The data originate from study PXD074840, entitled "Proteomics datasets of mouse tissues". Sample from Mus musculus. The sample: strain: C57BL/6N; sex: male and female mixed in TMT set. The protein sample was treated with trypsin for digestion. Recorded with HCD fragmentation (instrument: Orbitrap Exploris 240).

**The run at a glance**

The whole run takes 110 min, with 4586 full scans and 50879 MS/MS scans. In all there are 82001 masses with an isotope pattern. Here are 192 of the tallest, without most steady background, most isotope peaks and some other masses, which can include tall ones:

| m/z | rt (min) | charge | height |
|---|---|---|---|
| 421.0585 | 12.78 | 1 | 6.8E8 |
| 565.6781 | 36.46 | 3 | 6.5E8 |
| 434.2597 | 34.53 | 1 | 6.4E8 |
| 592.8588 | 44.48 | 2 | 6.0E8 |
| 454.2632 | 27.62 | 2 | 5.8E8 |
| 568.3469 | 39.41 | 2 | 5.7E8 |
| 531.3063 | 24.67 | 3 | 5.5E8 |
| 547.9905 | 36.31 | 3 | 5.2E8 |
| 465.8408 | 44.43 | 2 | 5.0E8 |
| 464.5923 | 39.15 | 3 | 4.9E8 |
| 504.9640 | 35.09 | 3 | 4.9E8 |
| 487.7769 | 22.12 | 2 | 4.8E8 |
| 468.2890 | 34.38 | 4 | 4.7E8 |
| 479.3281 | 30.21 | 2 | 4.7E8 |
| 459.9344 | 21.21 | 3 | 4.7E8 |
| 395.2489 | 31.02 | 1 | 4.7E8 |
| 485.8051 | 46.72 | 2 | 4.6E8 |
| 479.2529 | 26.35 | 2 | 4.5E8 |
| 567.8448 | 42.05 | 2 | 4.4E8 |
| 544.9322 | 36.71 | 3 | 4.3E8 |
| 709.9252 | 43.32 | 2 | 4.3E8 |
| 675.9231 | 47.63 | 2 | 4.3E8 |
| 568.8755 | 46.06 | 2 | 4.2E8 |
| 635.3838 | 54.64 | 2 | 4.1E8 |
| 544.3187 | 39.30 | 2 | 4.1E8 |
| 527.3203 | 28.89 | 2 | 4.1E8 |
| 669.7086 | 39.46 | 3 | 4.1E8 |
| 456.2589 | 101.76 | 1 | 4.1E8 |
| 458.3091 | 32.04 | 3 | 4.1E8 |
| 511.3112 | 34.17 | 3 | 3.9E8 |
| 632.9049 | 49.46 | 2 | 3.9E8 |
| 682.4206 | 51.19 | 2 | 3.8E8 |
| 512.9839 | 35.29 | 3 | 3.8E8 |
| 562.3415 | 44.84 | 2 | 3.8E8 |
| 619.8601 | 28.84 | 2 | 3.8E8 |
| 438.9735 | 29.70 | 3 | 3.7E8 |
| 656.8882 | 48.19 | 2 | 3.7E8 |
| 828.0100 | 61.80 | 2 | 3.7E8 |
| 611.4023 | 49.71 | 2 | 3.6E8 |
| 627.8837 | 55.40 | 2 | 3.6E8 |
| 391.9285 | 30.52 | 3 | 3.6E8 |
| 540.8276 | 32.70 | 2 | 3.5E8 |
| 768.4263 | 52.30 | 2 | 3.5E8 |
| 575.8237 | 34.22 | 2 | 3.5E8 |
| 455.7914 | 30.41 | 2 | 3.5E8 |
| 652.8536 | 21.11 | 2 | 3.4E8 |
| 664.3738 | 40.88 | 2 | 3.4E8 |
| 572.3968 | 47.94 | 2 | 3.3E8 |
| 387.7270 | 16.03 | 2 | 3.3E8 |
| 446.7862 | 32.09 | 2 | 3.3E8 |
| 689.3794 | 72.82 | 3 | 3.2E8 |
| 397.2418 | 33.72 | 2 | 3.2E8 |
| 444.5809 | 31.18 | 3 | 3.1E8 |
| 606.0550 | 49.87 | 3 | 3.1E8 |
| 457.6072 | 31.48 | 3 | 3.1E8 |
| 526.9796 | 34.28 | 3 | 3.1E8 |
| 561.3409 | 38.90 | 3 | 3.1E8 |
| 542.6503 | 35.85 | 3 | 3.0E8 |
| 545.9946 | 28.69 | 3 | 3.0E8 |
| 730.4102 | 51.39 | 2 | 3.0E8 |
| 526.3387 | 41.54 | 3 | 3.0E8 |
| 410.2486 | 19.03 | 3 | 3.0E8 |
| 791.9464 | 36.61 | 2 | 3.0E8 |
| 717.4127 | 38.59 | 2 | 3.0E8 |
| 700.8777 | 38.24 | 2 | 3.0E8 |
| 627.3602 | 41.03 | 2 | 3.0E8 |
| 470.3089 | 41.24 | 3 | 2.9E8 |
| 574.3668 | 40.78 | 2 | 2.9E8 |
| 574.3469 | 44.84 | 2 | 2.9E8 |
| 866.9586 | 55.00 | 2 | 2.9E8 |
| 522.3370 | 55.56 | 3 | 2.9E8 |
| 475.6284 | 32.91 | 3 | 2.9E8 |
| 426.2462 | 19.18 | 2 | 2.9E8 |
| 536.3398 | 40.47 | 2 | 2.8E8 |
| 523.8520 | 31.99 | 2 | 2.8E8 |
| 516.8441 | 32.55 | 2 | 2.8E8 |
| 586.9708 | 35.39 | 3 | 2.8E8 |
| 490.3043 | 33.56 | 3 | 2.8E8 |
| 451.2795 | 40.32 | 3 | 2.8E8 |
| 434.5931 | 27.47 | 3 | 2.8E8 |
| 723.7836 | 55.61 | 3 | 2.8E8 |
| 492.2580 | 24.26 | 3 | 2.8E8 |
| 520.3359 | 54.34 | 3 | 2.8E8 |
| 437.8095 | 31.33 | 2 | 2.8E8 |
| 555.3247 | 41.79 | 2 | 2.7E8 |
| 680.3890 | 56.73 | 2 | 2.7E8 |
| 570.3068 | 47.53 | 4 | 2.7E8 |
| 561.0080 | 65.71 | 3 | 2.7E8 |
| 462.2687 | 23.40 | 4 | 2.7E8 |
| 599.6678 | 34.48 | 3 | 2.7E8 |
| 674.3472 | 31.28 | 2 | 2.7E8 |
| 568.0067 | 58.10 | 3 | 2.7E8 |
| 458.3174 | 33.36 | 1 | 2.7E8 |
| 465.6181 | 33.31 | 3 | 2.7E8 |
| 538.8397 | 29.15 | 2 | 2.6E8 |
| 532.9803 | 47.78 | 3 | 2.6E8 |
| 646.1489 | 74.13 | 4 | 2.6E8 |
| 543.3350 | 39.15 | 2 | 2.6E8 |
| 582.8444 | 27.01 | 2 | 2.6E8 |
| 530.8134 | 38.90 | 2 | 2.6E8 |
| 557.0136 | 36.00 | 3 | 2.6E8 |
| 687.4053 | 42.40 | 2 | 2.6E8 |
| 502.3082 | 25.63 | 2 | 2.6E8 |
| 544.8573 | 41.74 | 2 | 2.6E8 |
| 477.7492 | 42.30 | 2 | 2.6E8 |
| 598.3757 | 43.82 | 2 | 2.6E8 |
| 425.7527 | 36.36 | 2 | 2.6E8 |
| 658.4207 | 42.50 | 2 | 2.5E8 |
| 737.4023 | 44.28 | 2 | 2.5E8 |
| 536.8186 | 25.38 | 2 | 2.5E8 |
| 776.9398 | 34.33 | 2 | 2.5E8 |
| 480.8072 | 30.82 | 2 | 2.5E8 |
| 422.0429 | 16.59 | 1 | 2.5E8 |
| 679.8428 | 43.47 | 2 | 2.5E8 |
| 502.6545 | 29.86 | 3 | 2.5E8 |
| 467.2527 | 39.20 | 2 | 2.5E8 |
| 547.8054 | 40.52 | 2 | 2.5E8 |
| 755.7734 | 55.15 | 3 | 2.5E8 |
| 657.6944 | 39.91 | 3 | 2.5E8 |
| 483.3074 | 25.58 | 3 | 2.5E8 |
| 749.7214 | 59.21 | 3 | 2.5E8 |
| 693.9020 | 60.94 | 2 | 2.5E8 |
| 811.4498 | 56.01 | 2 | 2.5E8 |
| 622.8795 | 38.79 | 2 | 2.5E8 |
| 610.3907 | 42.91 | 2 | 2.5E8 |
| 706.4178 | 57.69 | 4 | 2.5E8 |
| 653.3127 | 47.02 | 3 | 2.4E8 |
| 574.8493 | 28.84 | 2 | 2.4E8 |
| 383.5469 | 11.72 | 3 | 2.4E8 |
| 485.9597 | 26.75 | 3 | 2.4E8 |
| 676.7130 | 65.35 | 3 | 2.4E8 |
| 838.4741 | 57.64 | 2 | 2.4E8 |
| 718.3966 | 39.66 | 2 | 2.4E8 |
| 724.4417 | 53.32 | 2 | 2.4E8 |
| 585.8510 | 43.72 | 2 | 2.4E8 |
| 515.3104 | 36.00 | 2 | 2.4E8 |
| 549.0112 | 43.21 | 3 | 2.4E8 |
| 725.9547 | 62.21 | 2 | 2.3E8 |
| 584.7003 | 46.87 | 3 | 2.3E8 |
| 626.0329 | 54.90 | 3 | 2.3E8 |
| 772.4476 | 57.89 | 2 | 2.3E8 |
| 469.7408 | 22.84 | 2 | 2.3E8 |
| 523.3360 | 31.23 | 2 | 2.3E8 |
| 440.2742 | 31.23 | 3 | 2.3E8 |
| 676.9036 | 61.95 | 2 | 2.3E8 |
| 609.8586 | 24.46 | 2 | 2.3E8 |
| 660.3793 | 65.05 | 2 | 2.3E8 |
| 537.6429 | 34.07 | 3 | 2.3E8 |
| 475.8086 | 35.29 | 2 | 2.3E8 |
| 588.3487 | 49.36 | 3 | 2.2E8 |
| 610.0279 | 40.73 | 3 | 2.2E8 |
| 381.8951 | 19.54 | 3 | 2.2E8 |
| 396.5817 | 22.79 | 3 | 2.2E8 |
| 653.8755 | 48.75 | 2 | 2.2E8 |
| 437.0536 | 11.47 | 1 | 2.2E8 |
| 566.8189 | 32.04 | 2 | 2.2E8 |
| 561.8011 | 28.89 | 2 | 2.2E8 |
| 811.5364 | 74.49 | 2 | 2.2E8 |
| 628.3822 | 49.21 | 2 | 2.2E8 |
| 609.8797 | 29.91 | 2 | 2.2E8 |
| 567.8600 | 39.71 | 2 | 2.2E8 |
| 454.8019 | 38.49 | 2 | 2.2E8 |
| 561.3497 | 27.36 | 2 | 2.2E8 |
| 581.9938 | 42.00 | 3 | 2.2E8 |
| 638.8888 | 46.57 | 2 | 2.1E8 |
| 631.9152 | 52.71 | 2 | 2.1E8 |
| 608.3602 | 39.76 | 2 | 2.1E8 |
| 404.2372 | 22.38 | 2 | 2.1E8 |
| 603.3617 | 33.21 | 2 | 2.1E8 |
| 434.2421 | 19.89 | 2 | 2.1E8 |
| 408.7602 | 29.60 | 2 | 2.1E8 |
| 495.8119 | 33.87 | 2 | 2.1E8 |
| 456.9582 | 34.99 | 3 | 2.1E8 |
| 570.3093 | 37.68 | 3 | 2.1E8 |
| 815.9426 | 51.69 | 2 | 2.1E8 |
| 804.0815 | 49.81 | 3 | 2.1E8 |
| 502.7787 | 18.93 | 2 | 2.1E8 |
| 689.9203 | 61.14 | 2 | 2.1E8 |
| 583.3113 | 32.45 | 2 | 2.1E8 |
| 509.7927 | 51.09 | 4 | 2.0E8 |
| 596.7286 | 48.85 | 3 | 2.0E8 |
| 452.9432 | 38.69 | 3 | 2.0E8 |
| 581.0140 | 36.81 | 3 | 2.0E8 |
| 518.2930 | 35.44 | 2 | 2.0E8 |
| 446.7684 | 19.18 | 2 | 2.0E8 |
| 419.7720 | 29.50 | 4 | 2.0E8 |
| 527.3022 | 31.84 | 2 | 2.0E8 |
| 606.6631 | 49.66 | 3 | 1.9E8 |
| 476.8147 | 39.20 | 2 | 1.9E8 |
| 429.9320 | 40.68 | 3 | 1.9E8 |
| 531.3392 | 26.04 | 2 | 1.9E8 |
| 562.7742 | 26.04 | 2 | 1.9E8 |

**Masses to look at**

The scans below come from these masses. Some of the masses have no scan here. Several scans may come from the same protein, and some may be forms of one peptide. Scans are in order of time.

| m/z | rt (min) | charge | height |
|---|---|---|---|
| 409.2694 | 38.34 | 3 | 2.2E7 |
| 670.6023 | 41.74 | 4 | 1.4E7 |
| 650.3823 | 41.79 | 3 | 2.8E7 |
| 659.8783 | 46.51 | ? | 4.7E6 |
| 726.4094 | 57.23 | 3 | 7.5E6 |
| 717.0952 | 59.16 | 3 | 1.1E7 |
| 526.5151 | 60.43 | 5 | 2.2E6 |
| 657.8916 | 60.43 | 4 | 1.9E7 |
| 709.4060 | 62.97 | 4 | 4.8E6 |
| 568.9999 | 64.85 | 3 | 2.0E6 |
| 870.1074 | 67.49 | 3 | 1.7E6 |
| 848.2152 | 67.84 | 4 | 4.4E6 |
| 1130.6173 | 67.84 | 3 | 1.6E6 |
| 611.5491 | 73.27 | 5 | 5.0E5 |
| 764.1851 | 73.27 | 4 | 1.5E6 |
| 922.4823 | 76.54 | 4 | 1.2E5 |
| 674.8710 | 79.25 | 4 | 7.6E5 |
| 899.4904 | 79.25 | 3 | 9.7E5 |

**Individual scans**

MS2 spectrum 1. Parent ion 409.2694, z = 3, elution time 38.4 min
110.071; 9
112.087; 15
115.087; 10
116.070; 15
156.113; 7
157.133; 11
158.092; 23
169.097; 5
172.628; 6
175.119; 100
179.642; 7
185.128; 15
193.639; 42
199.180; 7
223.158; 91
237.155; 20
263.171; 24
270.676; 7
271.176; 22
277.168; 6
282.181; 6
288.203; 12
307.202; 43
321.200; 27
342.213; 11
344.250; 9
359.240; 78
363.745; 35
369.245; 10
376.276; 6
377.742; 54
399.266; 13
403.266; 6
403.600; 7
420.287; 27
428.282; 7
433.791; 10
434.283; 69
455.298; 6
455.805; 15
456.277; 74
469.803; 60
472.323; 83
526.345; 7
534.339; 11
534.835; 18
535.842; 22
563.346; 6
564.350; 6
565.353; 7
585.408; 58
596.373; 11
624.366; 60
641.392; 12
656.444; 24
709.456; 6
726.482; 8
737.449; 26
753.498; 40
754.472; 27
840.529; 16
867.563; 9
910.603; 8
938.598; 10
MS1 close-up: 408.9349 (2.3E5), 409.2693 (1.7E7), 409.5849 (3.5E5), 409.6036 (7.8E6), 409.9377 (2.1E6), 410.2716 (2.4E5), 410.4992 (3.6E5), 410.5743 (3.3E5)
Peptide candidates:
1. (+229.16)-RSPALIALR: 99%
From: Aldo-keto reductase family 1 member C13 (Akr1c13, Q8VC28)
Fragment assignments: 112.087 [immonium R-NH3]; 157.133 [internal AL-CO]; 158.092 [y1-NH3]; 169.097 [internal PA]; 175.119 [y1]; 185.128 [internal AL]; 193.639 [b1²⁺]; 237.155 [b2²⁺]; 271.176 [y2-NH3]; 277.168 [b3-NH3²⁺]; 282.181 [internal PAL]; 288.203 [y2]; 321.200 [b4²⁺]; 342.213 [y3-NH3]; 359.240 [y3]; 377.742 [b5²⁺]; 403.266 [precursor-H2O³⁺]; 403.600 [precursor-H2O³⁺ iso1]; 434.283 [b6²⁺]; 456.277 [b2-NH3]; 469.803 [b7²⁺]; 472.323 [y4]; 526.345 [b8²⁺]; 585.408 [y5]; 624.366 [b4-NH3]; 641.392 [b4]; 656.444 [y6]; 726.482 [a5]; 737.449 [b5-NH3]; 753.498 [y7]; 754.472 [b5]; 840.529 [y8]; 867.563 [b6]; 910.603 [a7]; 938.598 [b7]

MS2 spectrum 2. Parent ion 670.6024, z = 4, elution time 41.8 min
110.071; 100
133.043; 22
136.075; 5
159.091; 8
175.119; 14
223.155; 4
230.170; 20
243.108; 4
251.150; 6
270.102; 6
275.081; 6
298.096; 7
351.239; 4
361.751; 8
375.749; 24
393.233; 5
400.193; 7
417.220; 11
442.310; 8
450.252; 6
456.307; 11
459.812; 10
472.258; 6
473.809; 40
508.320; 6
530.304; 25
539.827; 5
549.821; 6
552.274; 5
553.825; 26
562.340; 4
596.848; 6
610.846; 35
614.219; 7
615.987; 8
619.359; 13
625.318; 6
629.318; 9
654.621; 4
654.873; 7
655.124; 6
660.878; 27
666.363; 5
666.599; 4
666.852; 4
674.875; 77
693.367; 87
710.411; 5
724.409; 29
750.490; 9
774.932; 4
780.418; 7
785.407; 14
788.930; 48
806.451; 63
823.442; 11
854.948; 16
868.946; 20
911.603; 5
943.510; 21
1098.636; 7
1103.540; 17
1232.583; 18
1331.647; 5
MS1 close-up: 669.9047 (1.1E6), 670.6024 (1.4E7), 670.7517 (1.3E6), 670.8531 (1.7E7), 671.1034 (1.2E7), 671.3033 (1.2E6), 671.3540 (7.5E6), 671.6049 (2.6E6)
Peptide candidates:
1. (+229.16)-YK(+229.16)PVC(+57.02)NQVEC(+57.02)HLYLNQR: 99%
From: Aldo-keto reductase family 1 member C13 (Akr1c13, Q8VC28)
Fragment assignments: 110.071 [immonium H]; 133.043 [immonium C(cam)]; 136.075 [immonium Y]; 175.119 [y1]; 223.155 [internal HL-CO]; 230.170 [cleaved tag]; 243.108 [internal NQ]; 251.150 [internal HL]; 270.102 [internal C(+57.02)H-CO]; 275.081 [internal C(+57.02)N]; 298.096 [internal C(+57.02)H]; 375.749 [b2²⁺]; 393.233 [b1]; 400.193 [y3-NH3]; 417.220 [y3]; 472.258 [y7²⁺]; 473.809 [b4²⁺]; 530.304 [y4]; 552.274 [y8²⁺]; 553.825 [b5²⁺]; 610.846 [b6²⁺]; 625.318 [b11³⁺]; 666.363 [b7-NH3²⁺]; 674.875 [b7²⁺]; 693.367 [y5]; 724.409 [b8²⁺]; 750.490 [b2]; 780.418 [b9-NH3²⁺]; 788.930 [b9²⁺]; 806.451 [y6]; 868.946 [b10²⁺]; 943.510 [y7]; 1103.540 [y8]; 1232.583 [y9]; 1331.647 [y10]

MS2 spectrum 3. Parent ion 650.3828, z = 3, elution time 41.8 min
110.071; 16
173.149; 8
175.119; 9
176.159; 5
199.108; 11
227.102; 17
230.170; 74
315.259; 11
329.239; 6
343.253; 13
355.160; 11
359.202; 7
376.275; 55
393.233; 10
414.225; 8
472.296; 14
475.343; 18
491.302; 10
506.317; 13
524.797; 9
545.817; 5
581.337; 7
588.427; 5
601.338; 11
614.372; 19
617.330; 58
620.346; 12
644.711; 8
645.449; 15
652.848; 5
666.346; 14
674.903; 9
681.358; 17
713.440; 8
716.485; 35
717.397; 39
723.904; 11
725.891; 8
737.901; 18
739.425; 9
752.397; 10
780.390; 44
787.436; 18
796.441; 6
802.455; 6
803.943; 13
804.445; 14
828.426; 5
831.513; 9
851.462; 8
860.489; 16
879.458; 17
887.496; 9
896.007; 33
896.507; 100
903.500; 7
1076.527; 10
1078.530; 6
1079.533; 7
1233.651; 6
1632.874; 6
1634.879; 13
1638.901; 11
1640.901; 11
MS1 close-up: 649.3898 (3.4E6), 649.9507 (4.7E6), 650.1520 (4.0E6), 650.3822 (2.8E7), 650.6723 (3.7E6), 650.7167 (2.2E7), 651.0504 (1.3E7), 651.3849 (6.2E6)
Peptide candidates:
1. (+229.16)-LEEC(+57.02)K(+229.16)DAGLVK(+229.16): 99%
From: Aldo-keto reductase family 1 member C13 (Akr1c13, Q8VC28)
Fragment assignments: 230.170 [cleaved tag]; 315.259 [a1]; 343.253 [b1]; 376.275 [y1]; 472.296 [b2]; 475.343 [y2]; 588.427 [y3]; 601.338 [b3]; 617.330 [b6²⁺]; 644.711 [precursor-NH3³⁺]; 645.449 [y4]; 652.848 [b7²⁺]; 674.903 [y8²⁺]; 681.358 [b8²⁺]; 716.485 [y5]; 737.901 [b9²⁺]; 739.425 [y9²⁺]; 787.436 [b10²⁺]; 803.943 [y10²⁺]; 804.445 [y10²⁺ iso1]; 831.513 [y6]; 1233.651 [b6]
Likely co-fragmented peptide: (+229.16)-YLC(+57.02)NVPEQPEDK(+229.16)/3 at m/z 650.67, with 491.302 [y2]; 506.317 [b2]; 620.346 [y3]; 666.346 [b3]; 717.397 [y4]; 780.390 [b4]; 879.458 [b5]

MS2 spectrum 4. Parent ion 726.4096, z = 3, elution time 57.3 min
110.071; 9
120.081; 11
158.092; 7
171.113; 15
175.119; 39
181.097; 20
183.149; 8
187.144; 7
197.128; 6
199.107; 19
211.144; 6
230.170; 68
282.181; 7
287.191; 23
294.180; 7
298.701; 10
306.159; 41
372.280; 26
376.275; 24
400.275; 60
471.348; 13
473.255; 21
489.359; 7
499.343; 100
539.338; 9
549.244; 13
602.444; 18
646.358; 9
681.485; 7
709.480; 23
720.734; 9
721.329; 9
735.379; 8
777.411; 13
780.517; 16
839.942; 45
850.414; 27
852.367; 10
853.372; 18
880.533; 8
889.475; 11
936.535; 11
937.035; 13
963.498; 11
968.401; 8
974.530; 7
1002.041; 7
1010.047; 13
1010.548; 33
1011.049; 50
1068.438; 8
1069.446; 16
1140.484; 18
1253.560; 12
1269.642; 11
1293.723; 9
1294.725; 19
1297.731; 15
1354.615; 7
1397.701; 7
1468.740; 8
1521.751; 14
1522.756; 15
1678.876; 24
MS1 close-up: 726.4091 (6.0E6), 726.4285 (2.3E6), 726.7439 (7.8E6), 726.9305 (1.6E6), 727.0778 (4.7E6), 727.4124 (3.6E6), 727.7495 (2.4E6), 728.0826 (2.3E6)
Peptide candidates:
1. (+229.16)-GIVPLAQSFK(+229.16)ENEMR: 99%
From: Aldo-keto reductase family 1 member C13 (Akr1c13, Q8VC28)
Fragment assignments: 120.081 [immonium F]; 158.092 [y1-NH3]; 175.119 [y1]; 183.149 [internal PL-CO]; 197.128 [internal VP]; 211.144 [internal PL]; 230.170 [cleaved tag]; 282.181 [internal PLA]; 287.191 [b1]; 306.159 [y2]; 372.280 [a2]; 400.275 [b2]; 471.348 [a3]; 499.343 [b3]; 549.244 [y4]; 681.485 [a5]; 709.480 [b5]; 720.734 [precursor-NH3³⁺]; 780.517 [b6]; 839.942 [y12²⁺]; 889.475 [y13²⁺]; 936.535 [b13²⁺]; 937.035 [b13²⁺ iso1]; 1269.642 [y8]; 1397.701 [y9]; 1468.740 [y10]; 1678.876 [y12]

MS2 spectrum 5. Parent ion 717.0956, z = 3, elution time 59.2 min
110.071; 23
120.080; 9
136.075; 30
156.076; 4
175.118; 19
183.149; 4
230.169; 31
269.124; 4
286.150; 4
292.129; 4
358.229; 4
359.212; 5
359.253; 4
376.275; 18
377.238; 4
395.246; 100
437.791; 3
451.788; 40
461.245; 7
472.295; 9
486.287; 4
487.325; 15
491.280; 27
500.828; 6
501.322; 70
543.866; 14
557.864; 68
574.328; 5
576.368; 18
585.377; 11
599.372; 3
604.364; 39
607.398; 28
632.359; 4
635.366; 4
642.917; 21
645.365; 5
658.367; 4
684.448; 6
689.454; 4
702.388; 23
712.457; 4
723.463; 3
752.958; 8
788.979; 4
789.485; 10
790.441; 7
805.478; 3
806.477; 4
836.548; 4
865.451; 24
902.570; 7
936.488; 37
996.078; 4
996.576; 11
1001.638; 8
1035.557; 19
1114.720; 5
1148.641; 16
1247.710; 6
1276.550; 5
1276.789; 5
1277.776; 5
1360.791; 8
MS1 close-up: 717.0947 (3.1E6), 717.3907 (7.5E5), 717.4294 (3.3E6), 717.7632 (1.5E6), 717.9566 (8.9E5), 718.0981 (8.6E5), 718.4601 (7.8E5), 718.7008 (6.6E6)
Peptide candidates:
1. (+229.16)-SK(+229.16)DIVLVAYGALGTQR: 99%
From: Aldo-keto reductase family 1 member C13 (Akr1c13, Q8VC28)
Fragment assignments: 136.075 [immonium Y]; 175.118 [y1]; 230.169 [cleaved tag]; 286.150 [y2-NH3]; 292.129 [internal AYG]; 395.246 [b3²⁺]; 451.788 [b4²⁺]; 461.245 [y4]; 501.322 [b5²⁺]; 557.864 [b6²⁺]; 574.328 [y5]; 607.398 [b7²⁺]; 642.917 [b8²⁺]; 645.365 [y6]; 702.388 [y7]; 752.958 [b10²⁺]; 789.485 [b3]; 865.451 [y8]; 902.570 [b4]; 936.488 [y9]; 1001.638 [b5]; 1035.557 [y10]; 1114.720 [b6]; 1148.641 [y11]; 1247.710 [y12]; 1360.791 [y13]

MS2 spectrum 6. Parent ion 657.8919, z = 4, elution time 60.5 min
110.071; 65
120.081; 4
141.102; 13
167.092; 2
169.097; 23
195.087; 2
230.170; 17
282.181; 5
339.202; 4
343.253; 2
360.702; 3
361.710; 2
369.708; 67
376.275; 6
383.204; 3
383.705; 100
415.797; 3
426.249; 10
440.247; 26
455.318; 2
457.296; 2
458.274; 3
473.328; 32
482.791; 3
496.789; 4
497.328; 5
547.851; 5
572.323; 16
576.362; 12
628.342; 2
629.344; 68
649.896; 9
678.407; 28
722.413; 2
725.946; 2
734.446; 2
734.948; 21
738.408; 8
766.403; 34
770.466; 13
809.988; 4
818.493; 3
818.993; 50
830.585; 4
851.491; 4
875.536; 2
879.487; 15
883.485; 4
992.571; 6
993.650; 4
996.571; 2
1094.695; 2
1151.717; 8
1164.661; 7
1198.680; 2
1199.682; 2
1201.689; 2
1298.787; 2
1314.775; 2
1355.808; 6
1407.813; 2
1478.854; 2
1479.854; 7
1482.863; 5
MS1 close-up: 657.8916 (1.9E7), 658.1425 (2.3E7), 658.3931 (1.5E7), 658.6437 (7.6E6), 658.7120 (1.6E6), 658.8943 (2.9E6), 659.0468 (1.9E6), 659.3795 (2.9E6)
Peptide candidates:
1. (+229.16)-LNDGHLIPALGFGTYK(+229.16)PK(+229.16): 99%
From: Aldo-keto reductase family 1 member C13 (Akr1c13, Q8VC28)
Fragment assignments: 110.071 [immonium H]; 120.081 [immonium F]; 141.102 [internal PA-CO]; 167.092 [internal GH-CO]; 169.097 [internal PA]; 195.087 [internal GH]; 230.170 [cleaved tag]; 282.181 [internal IPA]; 339.202 [internal PALG]; 343.253 [b1]; 376.275 [y1]; 383.705 [b5²⁺]; 415.797 [y3²⁺]; 440.247 [b6²⁺]; 455.318 [y2-H2O]; 457.296 [b2]; 473.328 [y2]; 496.789 [b7²⁺]; 497.328 [y4²⁺]; 547.851 [y5²⁺]; 572.323 [b3]; 576.362 [y6²⁺]; 629.344 [b4]; 649.896 [y7²⁺]; 678.407 [y8²⁺]; 725.946 [y9-H2O²⁺]; 734.948 [y9²⁺]; 738.408 [a5]; 766.403 [b5]; 770.466 [y10²⁺]; 809.988 [y11-H2O²⁺]; 818.993 [y11²⁺]; 830.585 [y3]; 851.491 [a6]; 875.536 [y12²⁺]; 879.487 [b6]; 992.571 [b7]; 993.650 [y4]; 1094.695 [y5]; 1151.717 [y6]; 1298.787 [y7]; 1314.775 [precursor²⁺]; 1355.808 [y8]

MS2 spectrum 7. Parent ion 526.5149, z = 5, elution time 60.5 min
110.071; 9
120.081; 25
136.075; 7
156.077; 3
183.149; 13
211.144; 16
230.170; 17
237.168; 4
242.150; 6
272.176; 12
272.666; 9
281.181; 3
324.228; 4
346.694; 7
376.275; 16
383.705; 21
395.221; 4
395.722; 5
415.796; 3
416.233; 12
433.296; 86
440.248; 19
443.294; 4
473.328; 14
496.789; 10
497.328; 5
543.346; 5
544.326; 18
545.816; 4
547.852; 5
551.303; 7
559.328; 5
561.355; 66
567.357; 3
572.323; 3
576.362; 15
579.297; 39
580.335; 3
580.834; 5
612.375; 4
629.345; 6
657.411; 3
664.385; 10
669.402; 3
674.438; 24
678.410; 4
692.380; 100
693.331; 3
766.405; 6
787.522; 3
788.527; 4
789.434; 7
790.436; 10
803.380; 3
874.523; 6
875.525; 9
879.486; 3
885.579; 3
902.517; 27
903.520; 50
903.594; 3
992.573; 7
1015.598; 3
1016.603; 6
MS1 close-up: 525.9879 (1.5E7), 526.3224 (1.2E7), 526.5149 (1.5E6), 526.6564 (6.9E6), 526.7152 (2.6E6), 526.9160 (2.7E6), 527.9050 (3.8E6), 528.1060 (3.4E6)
The same neutral mass as scan 6, at another charge and at about the same time. Recurring here: that scan's b7²⁺, y1, y2, y3²⁺, y4²⁺, y5²⁺, y6²⁺ and y8²⁺.
Peptide candidates:
1. (+229.16)-LNDGHLIPALGFGTYK(+229.16)PK(+229.16): 99%
From: Aldo-keto reductase family 1 member C13 (Akr1c13, Q8VC28)
Fragment assignments: 110.071 [immonium H]; 120.081 [immonium F]; 136.075 [immonium Y]; 230.170 [cleaved tag]; 237.168 [y2²⁺]; 242.150 [internal ALG]; 324.228 [internal LIP]; 376.275 [y1]; 383.705 [b5²⁺]; 415.796 [y3²⁺]; 440.248 [b6²⁺]; 473.328 [y2]; 496.789 [b7²⁺]; 497.328 [y4²⁺]; 544.326 [a3]; 547.852 [y5²⁺]; 567.357 [y6-H2O²⁺]; 572.323 [b3]; 576.362 [y6²⁺]; 580.834 [b9²⁺]; 629.345 [b4]; 669.402 [y8-H2O²⁺]; 678.410 [y8²⁺]; 766.405 [b5]; 879.486 [b6]; 992.573 [b7]
Likely co-fragmented peptide: (+229.16)-GEYLPLLQGK(+229.16)/3 at m/z 525.99, with 416.233 [b2]; 433.296 [y2]; 561.355 [y3]; 579.297 [b3]; 674.438 [y4]; 692.380 [b4]; 787.522 [y5]; 789.434 [b5]; 902.517 [b6]; 1015.598 [b7]

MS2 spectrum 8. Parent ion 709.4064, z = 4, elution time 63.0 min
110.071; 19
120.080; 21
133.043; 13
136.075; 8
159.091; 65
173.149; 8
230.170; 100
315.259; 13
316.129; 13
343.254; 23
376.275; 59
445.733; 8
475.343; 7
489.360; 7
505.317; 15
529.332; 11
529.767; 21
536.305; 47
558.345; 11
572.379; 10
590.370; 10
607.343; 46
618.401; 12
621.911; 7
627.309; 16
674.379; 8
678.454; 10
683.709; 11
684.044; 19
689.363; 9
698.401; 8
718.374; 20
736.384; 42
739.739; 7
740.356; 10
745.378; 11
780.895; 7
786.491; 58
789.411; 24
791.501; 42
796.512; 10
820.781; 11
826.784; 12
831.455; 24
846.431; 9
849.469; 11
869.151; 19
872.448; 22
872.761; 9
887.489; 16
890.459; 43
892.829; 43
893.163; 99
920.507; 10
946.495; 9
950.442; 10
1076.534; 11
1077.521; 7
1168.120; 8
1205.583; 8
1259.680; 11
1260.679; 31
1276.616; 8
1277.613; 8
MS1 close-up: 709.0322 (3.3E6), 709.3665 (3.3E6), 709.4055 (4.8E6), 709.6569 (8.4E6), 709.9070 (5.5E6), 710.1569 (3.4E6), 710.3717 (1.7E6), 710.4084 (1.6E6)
Peptide candidates:
1. (+229.16)-LWC(+57.02)TC(+57.02)FRPELVK(+229.16)PALEK(+229.16): 99%
From: Aldo-keto reductase family 1 member C13 (Akr1c13, Q8VC28)
Fragment assignments: 120.080 [immonium F]; 133.043 [immonium C(cam)]; 159.091 [immonium W]; 230.170 [cleaved tag]; 315.259 [a1]; 343.254 [b1]; 376.275 [y1]; 505.317 [y2]; 529.332 [b2]; 572.379 [y6²⁺]; 618.401 [y3]; 621.911 [y7²⁺]; 627.309 [b7²⁺]; 678.454 [y8²⁺]; 683.709 [b12³⁺]; 684.044 [b12³⁺ iso1]; 689.363 [b3]; 739.739 [b14³⁺]; 740.356 [b9²⁺]; 786.491 [y5]; 791.501 [y10²⁺]; 796.512 [internal PELVK(+229.16)]; 831.455 [y16³⁺]; 846.431 [b11²⁺]; 950.442 [b5]
Likely co-fragmented peptide: (+229.16)-TNLC(+57.02)ATWEALEAC(+57.02)K(+229.16)/3 at m/z 709.03, with 536.305 [y2]; 558.345 [b3]; 607.343 [y3]; 718.374 [b4]; 736.384 [y4]; 789.411 [b5]; 849.469 [y5]; 890.459 [b6]; 920.507 [y6]; 1076.534 [b7]; 1205.583 [b8]; 1276.616 [b9]

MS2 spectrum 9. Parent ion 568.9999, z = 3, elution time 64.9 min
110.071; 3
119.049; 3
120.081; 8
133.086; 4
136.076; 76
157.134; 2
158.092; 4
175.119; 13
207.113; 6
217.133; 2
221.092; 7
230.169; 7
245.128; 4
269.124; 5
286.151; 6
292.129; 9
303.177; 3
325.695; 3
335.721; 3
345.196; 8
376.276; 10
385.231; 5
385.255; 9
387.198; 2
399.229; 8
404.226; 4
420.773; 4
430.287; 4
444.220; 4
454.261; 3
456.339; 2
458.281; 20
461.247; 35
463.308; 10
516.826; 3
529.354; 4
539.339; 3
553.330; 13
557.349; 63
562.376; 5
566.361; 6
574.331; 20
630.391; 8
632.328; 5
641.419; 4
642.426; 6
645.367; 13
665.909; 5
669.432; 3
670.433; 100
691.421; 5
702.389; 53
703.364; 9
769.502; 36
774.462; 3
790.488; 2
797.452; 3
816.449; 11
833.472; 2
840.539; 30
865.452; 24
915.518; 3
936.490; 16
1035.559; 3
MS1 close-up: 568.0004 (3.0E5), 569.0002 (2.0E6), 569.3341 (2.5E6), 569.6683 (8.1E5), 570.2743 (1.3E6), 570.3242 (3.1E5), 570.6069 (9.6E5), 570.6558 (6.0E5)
Compared with scan 5, this peptide measures about 444.29 Da lighter. The peaks in common include scan 5's y1, y4, y5, y6, y7, y8, y9 and y10. Moved by the same mass: that scan's b3 to 345.196 (b1 here), b4 to 458.281 (b2 here), b5 to 557.349 (b3 here), b6 to 670.433 (b4 here).
Peptide candidates:
1. (+229.16)-DIVLVAYGALGTQR: 99%
From: Aldo-keto reductase family 1 member C13 (Akr1c13, Q8VC28) (or a close relative)
Fragment assignments: 136.076 [immonium Y]; 158.092 [y1-NH3]; 175.119 [y1]; 221.092 [internal YG]; 230.169 [cleaved tag]; 286.151 [y2-NH3]; 292.129 [internal AYG]; 303.177 [y2]; 345.196 [b1]; 387.198 [y3-NH3]; 404.226 [y3]; 430.287 [a2]; 444.220 [y4-NH3]; 458.281 [b2]; 461.247 [y4]; 529.354 [a3]; 539.339 [b3-H2O]; 557.349 [b3]; 574.331 [y5]; 645.367 [y6]; 670.433 [b4]; 702.389 [y7]; 769.502 [b5]; 840.539 [b6]; 865.452 [y8]; 936.490 [y9]; 1035.559 [y10]

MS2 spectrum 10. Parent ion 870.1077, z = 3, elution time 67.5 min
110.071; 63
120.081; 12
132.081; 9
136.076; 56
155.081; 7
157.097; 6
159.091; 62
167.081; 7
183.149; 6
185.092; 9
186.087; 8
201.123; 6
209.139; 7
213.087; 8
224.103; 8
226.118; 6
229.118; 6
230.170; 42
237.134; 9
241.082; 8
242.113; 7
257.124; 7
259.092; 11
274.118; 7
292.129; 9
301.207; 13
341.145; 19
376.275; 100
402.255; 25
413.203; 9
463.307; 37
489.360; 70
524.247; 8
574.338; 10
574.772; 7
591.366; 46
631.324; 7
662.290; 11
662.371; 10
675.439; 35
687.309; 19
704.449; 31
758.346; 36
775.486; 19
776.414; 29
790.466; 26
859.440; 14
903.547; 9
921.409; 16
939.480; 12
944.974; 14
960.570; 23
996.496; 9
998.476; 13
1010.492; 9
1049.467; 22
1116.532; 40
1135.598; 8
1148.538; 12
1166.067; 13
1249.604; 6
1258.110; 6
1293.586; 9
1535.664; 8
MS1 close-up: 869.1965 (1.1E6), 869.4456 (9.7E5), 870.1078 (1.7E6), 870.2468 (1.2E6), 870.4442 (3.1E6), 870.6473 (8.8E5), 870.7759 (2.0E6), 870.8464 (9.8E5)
Peptide candidates:
1. HVDTAYAYQVEEEIGQAIQSK(+229.16): 99%
From: Aldo-keto reductase family 1 member C13 (Akr1c13, Q8VC28)
Fragment assignments: 110.071 [immonium H]; 136.076 [immonium Y]; 186.087 [internal GQ]; 201.123 [internal VE-CO]; 209.139 [a2]; 229.118 [internal VE]; 230.170 [cleaved tag]; 237.134 [b2]; 241.082 [internal EE-H2O]; 257.124 [internal GQA]; 259.092 [internal EE]; 292.129 [internal YQ]; 376.275 [y1]; 463.307 [y2]; 524.247 [b5]; 574.338 [y3-NH3]; 574.772 [b10²⁺]; 591.366 [y3]; 687.309 [b6]; 704.449 [y4]; 758.346 [b7]; 775.486 [y5]; 903.547 [y6]; 921.409 [b8]; 960.570 [y7]; 1049.467 [b9]; 1148.538 [b10]; 1535.664 [b13]

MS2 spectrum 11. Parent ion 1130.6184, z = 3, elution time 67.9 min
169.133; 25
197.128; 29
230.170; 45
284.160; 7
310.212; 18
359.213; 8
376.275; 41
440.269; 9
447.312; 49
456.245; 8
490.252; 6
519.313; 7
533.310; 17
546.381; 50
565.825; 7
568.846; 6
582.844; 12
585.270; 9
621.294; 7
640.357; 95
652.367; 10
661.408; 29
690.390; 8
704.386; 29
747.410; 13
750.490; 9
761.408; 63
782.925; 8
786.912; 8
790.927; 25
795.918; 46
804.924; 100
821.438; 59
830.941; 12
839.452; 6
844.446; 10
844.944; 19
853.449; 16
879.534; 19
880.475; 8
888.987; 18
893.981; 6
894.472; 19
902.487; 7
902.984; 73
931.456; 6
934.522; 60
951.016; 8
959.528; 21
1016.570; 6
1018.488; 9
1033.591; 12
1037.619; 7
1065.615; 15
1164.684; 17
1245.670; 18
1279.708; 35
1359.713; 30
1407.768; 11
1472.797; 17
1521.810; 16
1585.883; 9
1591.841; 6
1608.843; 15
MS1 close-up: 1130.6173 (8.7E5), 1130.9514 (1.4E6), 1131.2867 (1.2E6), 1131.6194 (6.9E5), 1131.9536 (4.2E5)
Peptide candidates:
1. (+229.16)-YK(+229.16)EWVDQNSPVLLNDPVLC(+57.02)DVAK(+229.16): 99%
From: Aldo-keto reductase family 1 member C13 (Akr1c13, Q8VC28)
Fragment assignments: 169.133 [internal PV-CO]; 197.128 [internal PV]; 230.170 [cleaved tag]; 284.160 [internal SPV]; 310.212 [internal PVL]; 376.275 [y1]; 440.269 [b3²⁺]; 447.312 [y2]; 456.245 [internal LLND]; 533.310 [b4²⁺]; 546.381 [y3]; 565.825 [y8²⁺]; 582.844 [b5²⁺]; 585.270 [internal PVLC(+57.02)D]; 640.357 [b6²⁺]; 652.367 [internal PVLLND]; 661.408 [y4]; 704.386 [b7²⁺]; 750.490 [b2]; 761.408 [b8²⁺]; 795.918 [b9-H2O²⁺]; 804.924 [b9²⁺]; 821.438 [y5]; 844.446 [b10-H2O²⁺]; 844.944 [b10-NH3²⁺]; 853.449 [b10²⁺]; 879.534 [b3]; 893.981 [b11-H2O²⁺]; 894.472 [b11-NH3²⁺]; 902.984 [b11²⁺]; 934.522 [y6]; 951.016 [b12-NH3²⁺]; 959.528 [b12²⁺]; 1016.570 [y7-NH3]; 1033.591 [y7]; 1037.619 [a4]; 1065.615 [b4]; 1164.684 [b5]; 1245.670 [y9]; 1279.708 [b6]; 1359.713 [y10]; 1407.768 [b7]; 1472.797 [y11]; 1521.810 [b8]; 1585.883 [y12]; 1608.843 [b9]

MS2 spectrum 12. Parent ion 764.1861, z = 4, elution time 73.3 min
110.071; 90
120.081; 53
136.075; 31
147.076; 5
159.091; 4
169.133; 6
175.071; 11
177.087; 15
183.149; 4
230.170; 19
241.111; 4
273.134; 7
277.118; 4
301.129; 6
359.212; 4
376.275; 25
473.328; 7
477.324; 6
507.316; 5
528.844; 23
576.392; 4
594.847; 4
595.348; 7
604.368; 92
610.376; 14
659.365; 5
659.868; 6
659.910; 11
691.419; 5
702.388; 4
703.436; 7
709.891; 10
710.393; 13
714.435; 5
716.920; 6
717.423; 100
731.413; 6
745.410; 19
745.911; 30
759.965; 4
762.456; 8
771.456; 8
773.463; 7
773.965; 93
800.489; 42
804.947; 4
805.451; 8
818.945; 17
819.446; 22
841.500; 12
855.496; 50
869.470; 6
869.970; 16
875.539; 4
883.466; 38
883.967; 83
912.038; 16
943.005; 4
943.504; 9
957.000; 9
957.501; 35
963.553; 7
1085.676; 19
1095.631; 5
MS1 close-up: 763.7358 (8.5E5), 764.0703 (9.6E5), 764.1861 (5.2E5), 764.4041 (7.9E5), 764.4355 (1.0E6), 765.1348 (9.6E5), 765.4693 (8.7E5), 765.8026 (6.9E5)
Peptide candidates:
1. (+229.16)-K(+229.16)LQLDYVDLYIMHYPVPMK(+229.16): 99%
From: Aldo-keto reductase family 1 member C13 (Akr1c13, Q8VC28)
Fragment assignments: 110.071 [immonium H]; 136.075 [immonium Y]; 230.170 [cleaved tag]; 273.134 [internal HY-CO]; 301.129 [internal HY]; 376.275 [y1]; 507.316 [y2]; 528.844 [b5²⁺]; 604.368 [y3]; 610.376 [b6²⁺]; 659.910 [b7²⁺]; 703.436 [y4]; 717.423 [b8²⁺]; 773.965 [b9²⁺]; 800.489 [y5]; 855.496 [b10²⁺]; 912.038 [b11²⁺]; 963.553 [y6]

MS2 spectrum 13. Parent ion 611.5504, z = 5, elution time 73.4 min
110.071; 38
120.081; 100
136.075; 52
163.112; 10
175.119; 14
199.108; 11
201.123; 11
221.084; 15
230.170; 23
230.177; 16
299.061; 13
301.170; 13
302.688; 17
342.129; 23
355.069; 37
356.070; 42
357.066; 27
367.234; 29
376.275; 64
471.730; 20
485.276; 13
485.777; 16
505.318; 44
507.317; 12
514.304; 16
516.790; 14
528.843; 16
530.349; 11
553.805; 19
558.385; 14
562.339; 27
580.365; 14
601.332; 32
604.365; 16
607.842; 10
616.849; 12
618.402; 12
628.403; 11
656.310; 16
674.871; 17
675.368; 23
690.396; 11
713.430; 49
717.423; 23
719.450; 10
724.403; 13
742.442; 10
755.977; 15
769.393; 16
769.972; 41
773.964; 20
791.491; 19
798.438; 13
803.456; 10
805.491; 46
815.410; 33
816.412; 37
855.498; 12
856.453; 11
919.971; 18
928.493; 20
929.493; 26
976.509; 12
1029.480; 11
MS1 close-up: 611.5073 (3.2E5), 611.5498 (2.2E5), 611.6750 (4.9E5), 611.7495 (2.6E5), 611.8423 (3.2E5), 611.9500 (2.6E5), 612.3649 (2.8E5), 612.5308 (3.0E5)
The same neutral mass as scan 12, in a different charge state and at about the same time. The peaks in common include scan 12's b5²⁺, b8²⁺, b9²⁺, b10²⁺, y1, y2 and y3.
Peptide candidates:
1. (+229.16)-K(+229.16)LQLDYVDLYIMHYPVPMK(+229.16): 90%
From: Aldo-keto reductase family 1 member C13 (Akr1c13, Q8VC28)
Fragment assignments: 110.071 [immonium H]; 136.075 [immonium Y]; 230.170 [cleaved tag]; 302.688 [y3²⁺]; 376.275 [y1]; 507.317 [y2]; 528.843 [b5²⁺]; 604.365 [y3]; 717.423 [b8²⁺]; 773.964 [b9²⁺]; 855.498 [b10²⁺]

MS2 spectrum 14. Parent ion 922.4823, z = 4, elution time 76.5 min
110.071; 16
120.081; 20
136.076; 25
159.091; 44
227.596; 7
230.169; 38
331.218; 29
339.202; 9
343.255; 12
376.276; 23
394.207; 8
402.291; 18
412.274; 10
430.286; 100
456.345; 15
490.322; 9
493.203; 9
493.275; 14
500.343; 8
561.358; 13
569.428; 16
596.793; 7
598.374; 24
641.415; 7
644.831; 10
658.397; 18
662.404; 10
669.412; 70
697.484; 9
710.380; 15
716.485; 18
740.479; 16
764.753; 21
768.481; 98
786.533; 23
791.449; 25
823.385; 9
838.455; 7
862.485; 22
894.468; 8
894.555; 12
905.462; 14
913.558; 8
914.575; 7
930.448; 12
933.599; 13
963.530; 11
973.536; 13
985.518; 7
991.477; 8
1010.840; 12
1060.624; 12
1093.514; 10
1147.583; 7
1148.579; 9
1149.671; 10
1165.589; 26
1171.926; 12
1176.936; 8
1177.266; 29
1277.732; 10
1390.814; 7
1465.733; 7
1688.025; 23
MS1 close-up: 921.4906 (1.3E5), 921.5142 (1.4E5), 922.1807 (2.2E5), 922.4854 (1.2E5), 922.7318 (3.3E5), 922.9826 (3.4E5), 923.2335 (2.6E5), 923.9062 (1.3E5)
Peptide candidates:
1. (+229.16)-SLLDTVDFC(+57.02)DTWERLEEC(+57.02)K(+229.16)DAGLVK(+229.16): 90%
From: Aldo-keto reductase family 1 member C13 (Akr1c13, Q8VC28)
Fragment assignments: 120.081 [immonium F]; 159.091 [immonium W]; 230.169 [cleaved tag]; 376.276 [y1]; 402.291 [a2]; 412.274 [b2-H2O]; 430.286 [b2]; 658.397 [b4]; 716.485 [y5]; 764.753 [y15³⁺]; 905.462 [y18³⁺]; 973.536 [b7]

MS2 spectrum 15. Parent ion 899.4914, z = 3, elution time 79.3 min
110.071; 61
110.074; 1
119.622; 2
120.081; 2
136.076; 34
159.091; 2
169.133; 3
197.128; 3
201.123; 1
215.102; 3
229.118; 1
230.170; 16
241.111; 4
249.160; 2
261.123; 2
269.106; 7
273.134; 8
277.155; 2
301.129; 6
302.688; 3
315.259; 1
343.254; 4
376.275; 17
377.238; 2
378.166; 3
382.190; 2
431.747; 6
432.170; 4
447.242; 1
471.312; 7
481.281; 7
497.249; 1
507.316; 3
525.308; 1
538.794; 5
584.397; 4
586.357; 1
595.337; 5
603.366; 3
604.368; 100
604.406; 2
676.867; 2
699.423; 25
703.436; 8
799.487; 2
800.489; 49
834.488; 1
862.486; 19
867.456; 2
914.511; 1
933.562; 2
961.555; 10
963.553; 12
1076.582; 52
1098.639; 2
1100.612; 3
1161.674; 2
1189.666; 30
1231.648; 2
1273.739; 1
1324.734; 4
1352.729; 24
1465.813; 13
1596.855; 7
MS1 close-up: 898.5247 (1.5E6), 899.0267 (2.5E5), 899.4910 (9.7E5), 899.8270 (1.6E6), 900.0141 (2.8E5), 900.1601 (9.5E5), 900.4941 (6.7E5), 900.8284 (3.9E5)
Against scan 12, the neutral mass is about 357.26 Da lighter. The peaks in common include that scan's y1, y2, y3, y4, y5 and y6.
Peptide candidates:
1. (+229.16)-LQLDYVDLYIMHYPVPMK(+229.16): 99%
From: Aldo-keto reductase family 1 member C13 (Akr1c13, Q8VC28)
Fragment assignments: 110.071 [immonium H]; 136.076 [immonium Y]; 169.133 [internal PV-CO]; 197.128 [internal PV]; 201.123 [internal LD-CO]; 215.102 [internal VD]; 229.118 [internal LD]; 230.170 [cleaved tag]; 241.111 [internal MH-CO]; 249.160 [internal LY-CO]; 261.123 [internal YP]; 269.106 [internal MH]; 273.134 [internal HY-CO]; 277.155 [internal LY]; 301.129 [internal HY]; 302.688 [y3²⁺]; 315.259 [a1]; 343.254 [b1]; 376.275 [y1]; 378.166 [internal DYV]; 382.190 [internal IMH]; 432.170 [internal MHY]; 471.312 [b2]; 497.249 [internal HYPV]; 507.316 [y2]; 584.397 [b3]; 586.357 [y3-H2O]; 604.368 [y3]; 699.423 [b4]; 703.436 [y4]; 800.489 [y5]; 834.488 [a5]; 862.486 [b5]; 867.456 [b12²⁺]; 933.562 [a6]; 961.555 [b6]; 963.553 [y6]; 1076.582 [b7]; 1100.612 [y7]; 1161.674 [a8]; 1189.666 [b8]; 1231.648 [y8]; 1324.734 [a9]; 1352.729 [b9]; 1465.813 [b10]; 1596.855 [b11]

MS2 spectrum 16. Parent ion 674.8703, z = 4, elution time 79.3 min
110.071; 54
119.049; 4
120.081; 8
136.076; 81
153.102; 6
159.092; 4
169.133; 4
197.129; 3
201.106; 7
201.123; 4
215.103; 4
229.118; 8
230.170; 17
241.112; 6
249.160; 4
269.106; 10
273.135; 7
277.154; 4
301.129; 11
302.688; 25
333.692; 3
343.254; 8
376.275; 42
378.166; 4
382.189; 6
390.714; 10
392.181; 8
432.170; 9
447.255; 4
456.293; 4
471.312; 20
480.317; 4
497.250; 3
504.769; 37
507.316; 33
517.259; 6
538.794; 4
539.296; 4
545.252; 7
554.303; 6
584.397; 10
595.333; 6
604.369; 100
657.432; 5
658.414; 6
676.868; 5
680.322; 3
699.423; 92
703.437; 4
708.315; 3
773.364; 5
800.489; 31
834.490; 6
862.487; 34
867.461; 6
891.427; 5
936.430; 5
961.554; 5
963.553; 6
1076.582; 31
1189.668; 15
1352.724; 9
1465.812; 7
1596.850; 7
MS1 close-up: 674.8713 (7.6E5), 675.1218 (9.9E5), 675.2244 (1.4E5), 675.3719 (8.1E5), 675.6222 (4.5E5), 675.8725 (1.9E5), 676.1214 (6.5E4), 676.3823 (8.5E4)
Same neutral mass as scan 15, in a different charge state and at about the same time. Recurring here: scan 15's b12²⁺, y1, y2, y3, y3²⁺, y4, y5 and y6.
Peptide candidates:
1. (+229.16)-LQLDYVDLYIMHYPVPMK(+229.16): 99%
From: Aldo-keto reductase family 1 member C13 (Akr1c13, Q8VC28)
Fragment assignments: 110.071 [immonium H]; 136.076 [immonium Y]; 169.133 [internal PV-CO]; 197.129 [internal PV]; 201.123 [internal LD-CO]; 215.103 [internal VD]; 229.118 [internal LD]; 230.170 [cleaved tag]; 241.112 [internal MH-CO]; 249.160 [internal LY-CO]; 269.106 [internal MH]; 273.135 [internal HY-CO]; 277.154 [internal LY]; 301.129 [internal HY]; 302.688 [y3²⁺]; 343.254 [b1]; 376.275 [y1]; 378.166 [internal DYV]; 382.189 [internal IMH]; 392.181 [internal LDY]; 432.170 [internal MHY]; 471.312 [b2]; 497.250 [internal HYPV]; 507.316 [y2]; 545.252 [internal YIMH]; 584.397 [b3]; 604.369 [y3]; 699.423 [b4]; 703.437 [y4]; 800.489 [y5]; 834.490 [a5]; 862.487 [b5]; 867.461 [b12²⁺]; 961.554 [b6]; 963.553 [y6]; 1076.582 [b7]; 1189.668 [b8]; 1352.724 [b9]; 1465.812 [b10]; 1596.850 [b11]

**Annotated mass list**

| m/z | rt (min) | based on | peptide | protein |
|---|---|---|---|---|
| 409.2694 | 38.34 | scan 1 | (+229.16)-RSPALIALR | Akr1c13 |
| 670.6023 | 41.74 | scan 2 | (+229.16)-YK(+229.16)PVC(+57.02)NQVEC(+57.02)HLYLNQR | Akr1c13 |
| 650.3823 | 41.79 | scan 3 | (+229.16)-LEEC(+57.02)K(+229.16)DAGLVK(+229.16) | Akr1c13 |
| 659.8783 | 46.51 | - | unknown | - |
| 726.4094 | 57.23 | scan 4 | (+229.16)-GIVPLAQSFK(+229.16)ENEMR | Akr1c13 |
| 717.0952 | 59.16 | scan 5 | (+229.16)-SK(+229.16)DIVLVAYGALGTQR | Akr1c13 |
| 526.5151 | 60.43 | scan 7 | (+229.16)-LNDGHLIPALGFGTYK(+229.16)PK(+229.16) | Akr1c13 |
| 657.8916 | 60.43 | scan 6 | (+229.16)-LNDGHLIPALGFGTYK(+229.16)PK(+229.16) | Akr1c13 |
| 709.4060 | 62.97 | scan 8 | (+229.16)-LWC(+57.02)TC(+57.02)FRPELVK(+229.16)PALEK(+229.16) | Akr1c13 |
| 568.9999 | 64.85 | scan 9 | (+229.16)-DIVLVAYGALGTQR | Akr1c13 (or a close relative) |
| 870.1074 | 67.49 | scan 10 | HVDTAYAYQVEEEIGQAIQSK(+229.16) | Akr1c13 |
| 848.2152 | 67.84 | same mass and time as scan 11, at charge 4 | (+229.16)-YK(+229.16)EWVDQNSPVLLNDPVLC(+57.02)DVAK(+229.16) | Akr1c13 |
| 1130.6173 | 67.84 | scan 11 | (+229.16)-YK(+229.16)EWVDQNSPVLLNDPVLC(+57.02)DVAK(+229.16) | Akr1c13 |
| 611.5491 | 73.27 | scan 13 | (+229.16)-K(+229.16)LQLDYVDLYIMHYPVPMK(+229.16) | Akr1c13 |
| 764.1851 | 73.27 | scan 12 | (+229.16)-K(+229.16)LQLDYVDLYIMHYPVPMK(+229.16) | Akr1c13 |
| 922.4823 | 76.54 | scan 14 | (+229.16)-SLLDTVDFC(+57.02)DTWERLEEC(+57.02)K(+229.16)DAGLVK(+229.16) | Akr1c13 |
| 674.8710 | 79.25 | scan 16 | (+229.16)-LQLDYVDLYIMHYPVPMK(+229.16) | Akr1c13 |
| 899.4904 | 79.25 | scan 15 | (+229.16)-LQLDYVDLYIMHYPVPMK(+229.16) | Akr1c13 |

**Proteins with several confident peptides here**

- Scans 1, 2, 3, 4, 5, 6, 7, 8, 9, 10, 11, 12, 13, 14, 15 and 16: 13 peptides of Aldo-keto reductase family 1 member C13 (Akr1c13, Q8VC28). These scans cover residues 10-27, 48-68, 85-101, 105-123, 137-161, 184-200, 208-246, 250-258 and 264-278 of its 323 residues. 1 of the peptides could also come from a close relative.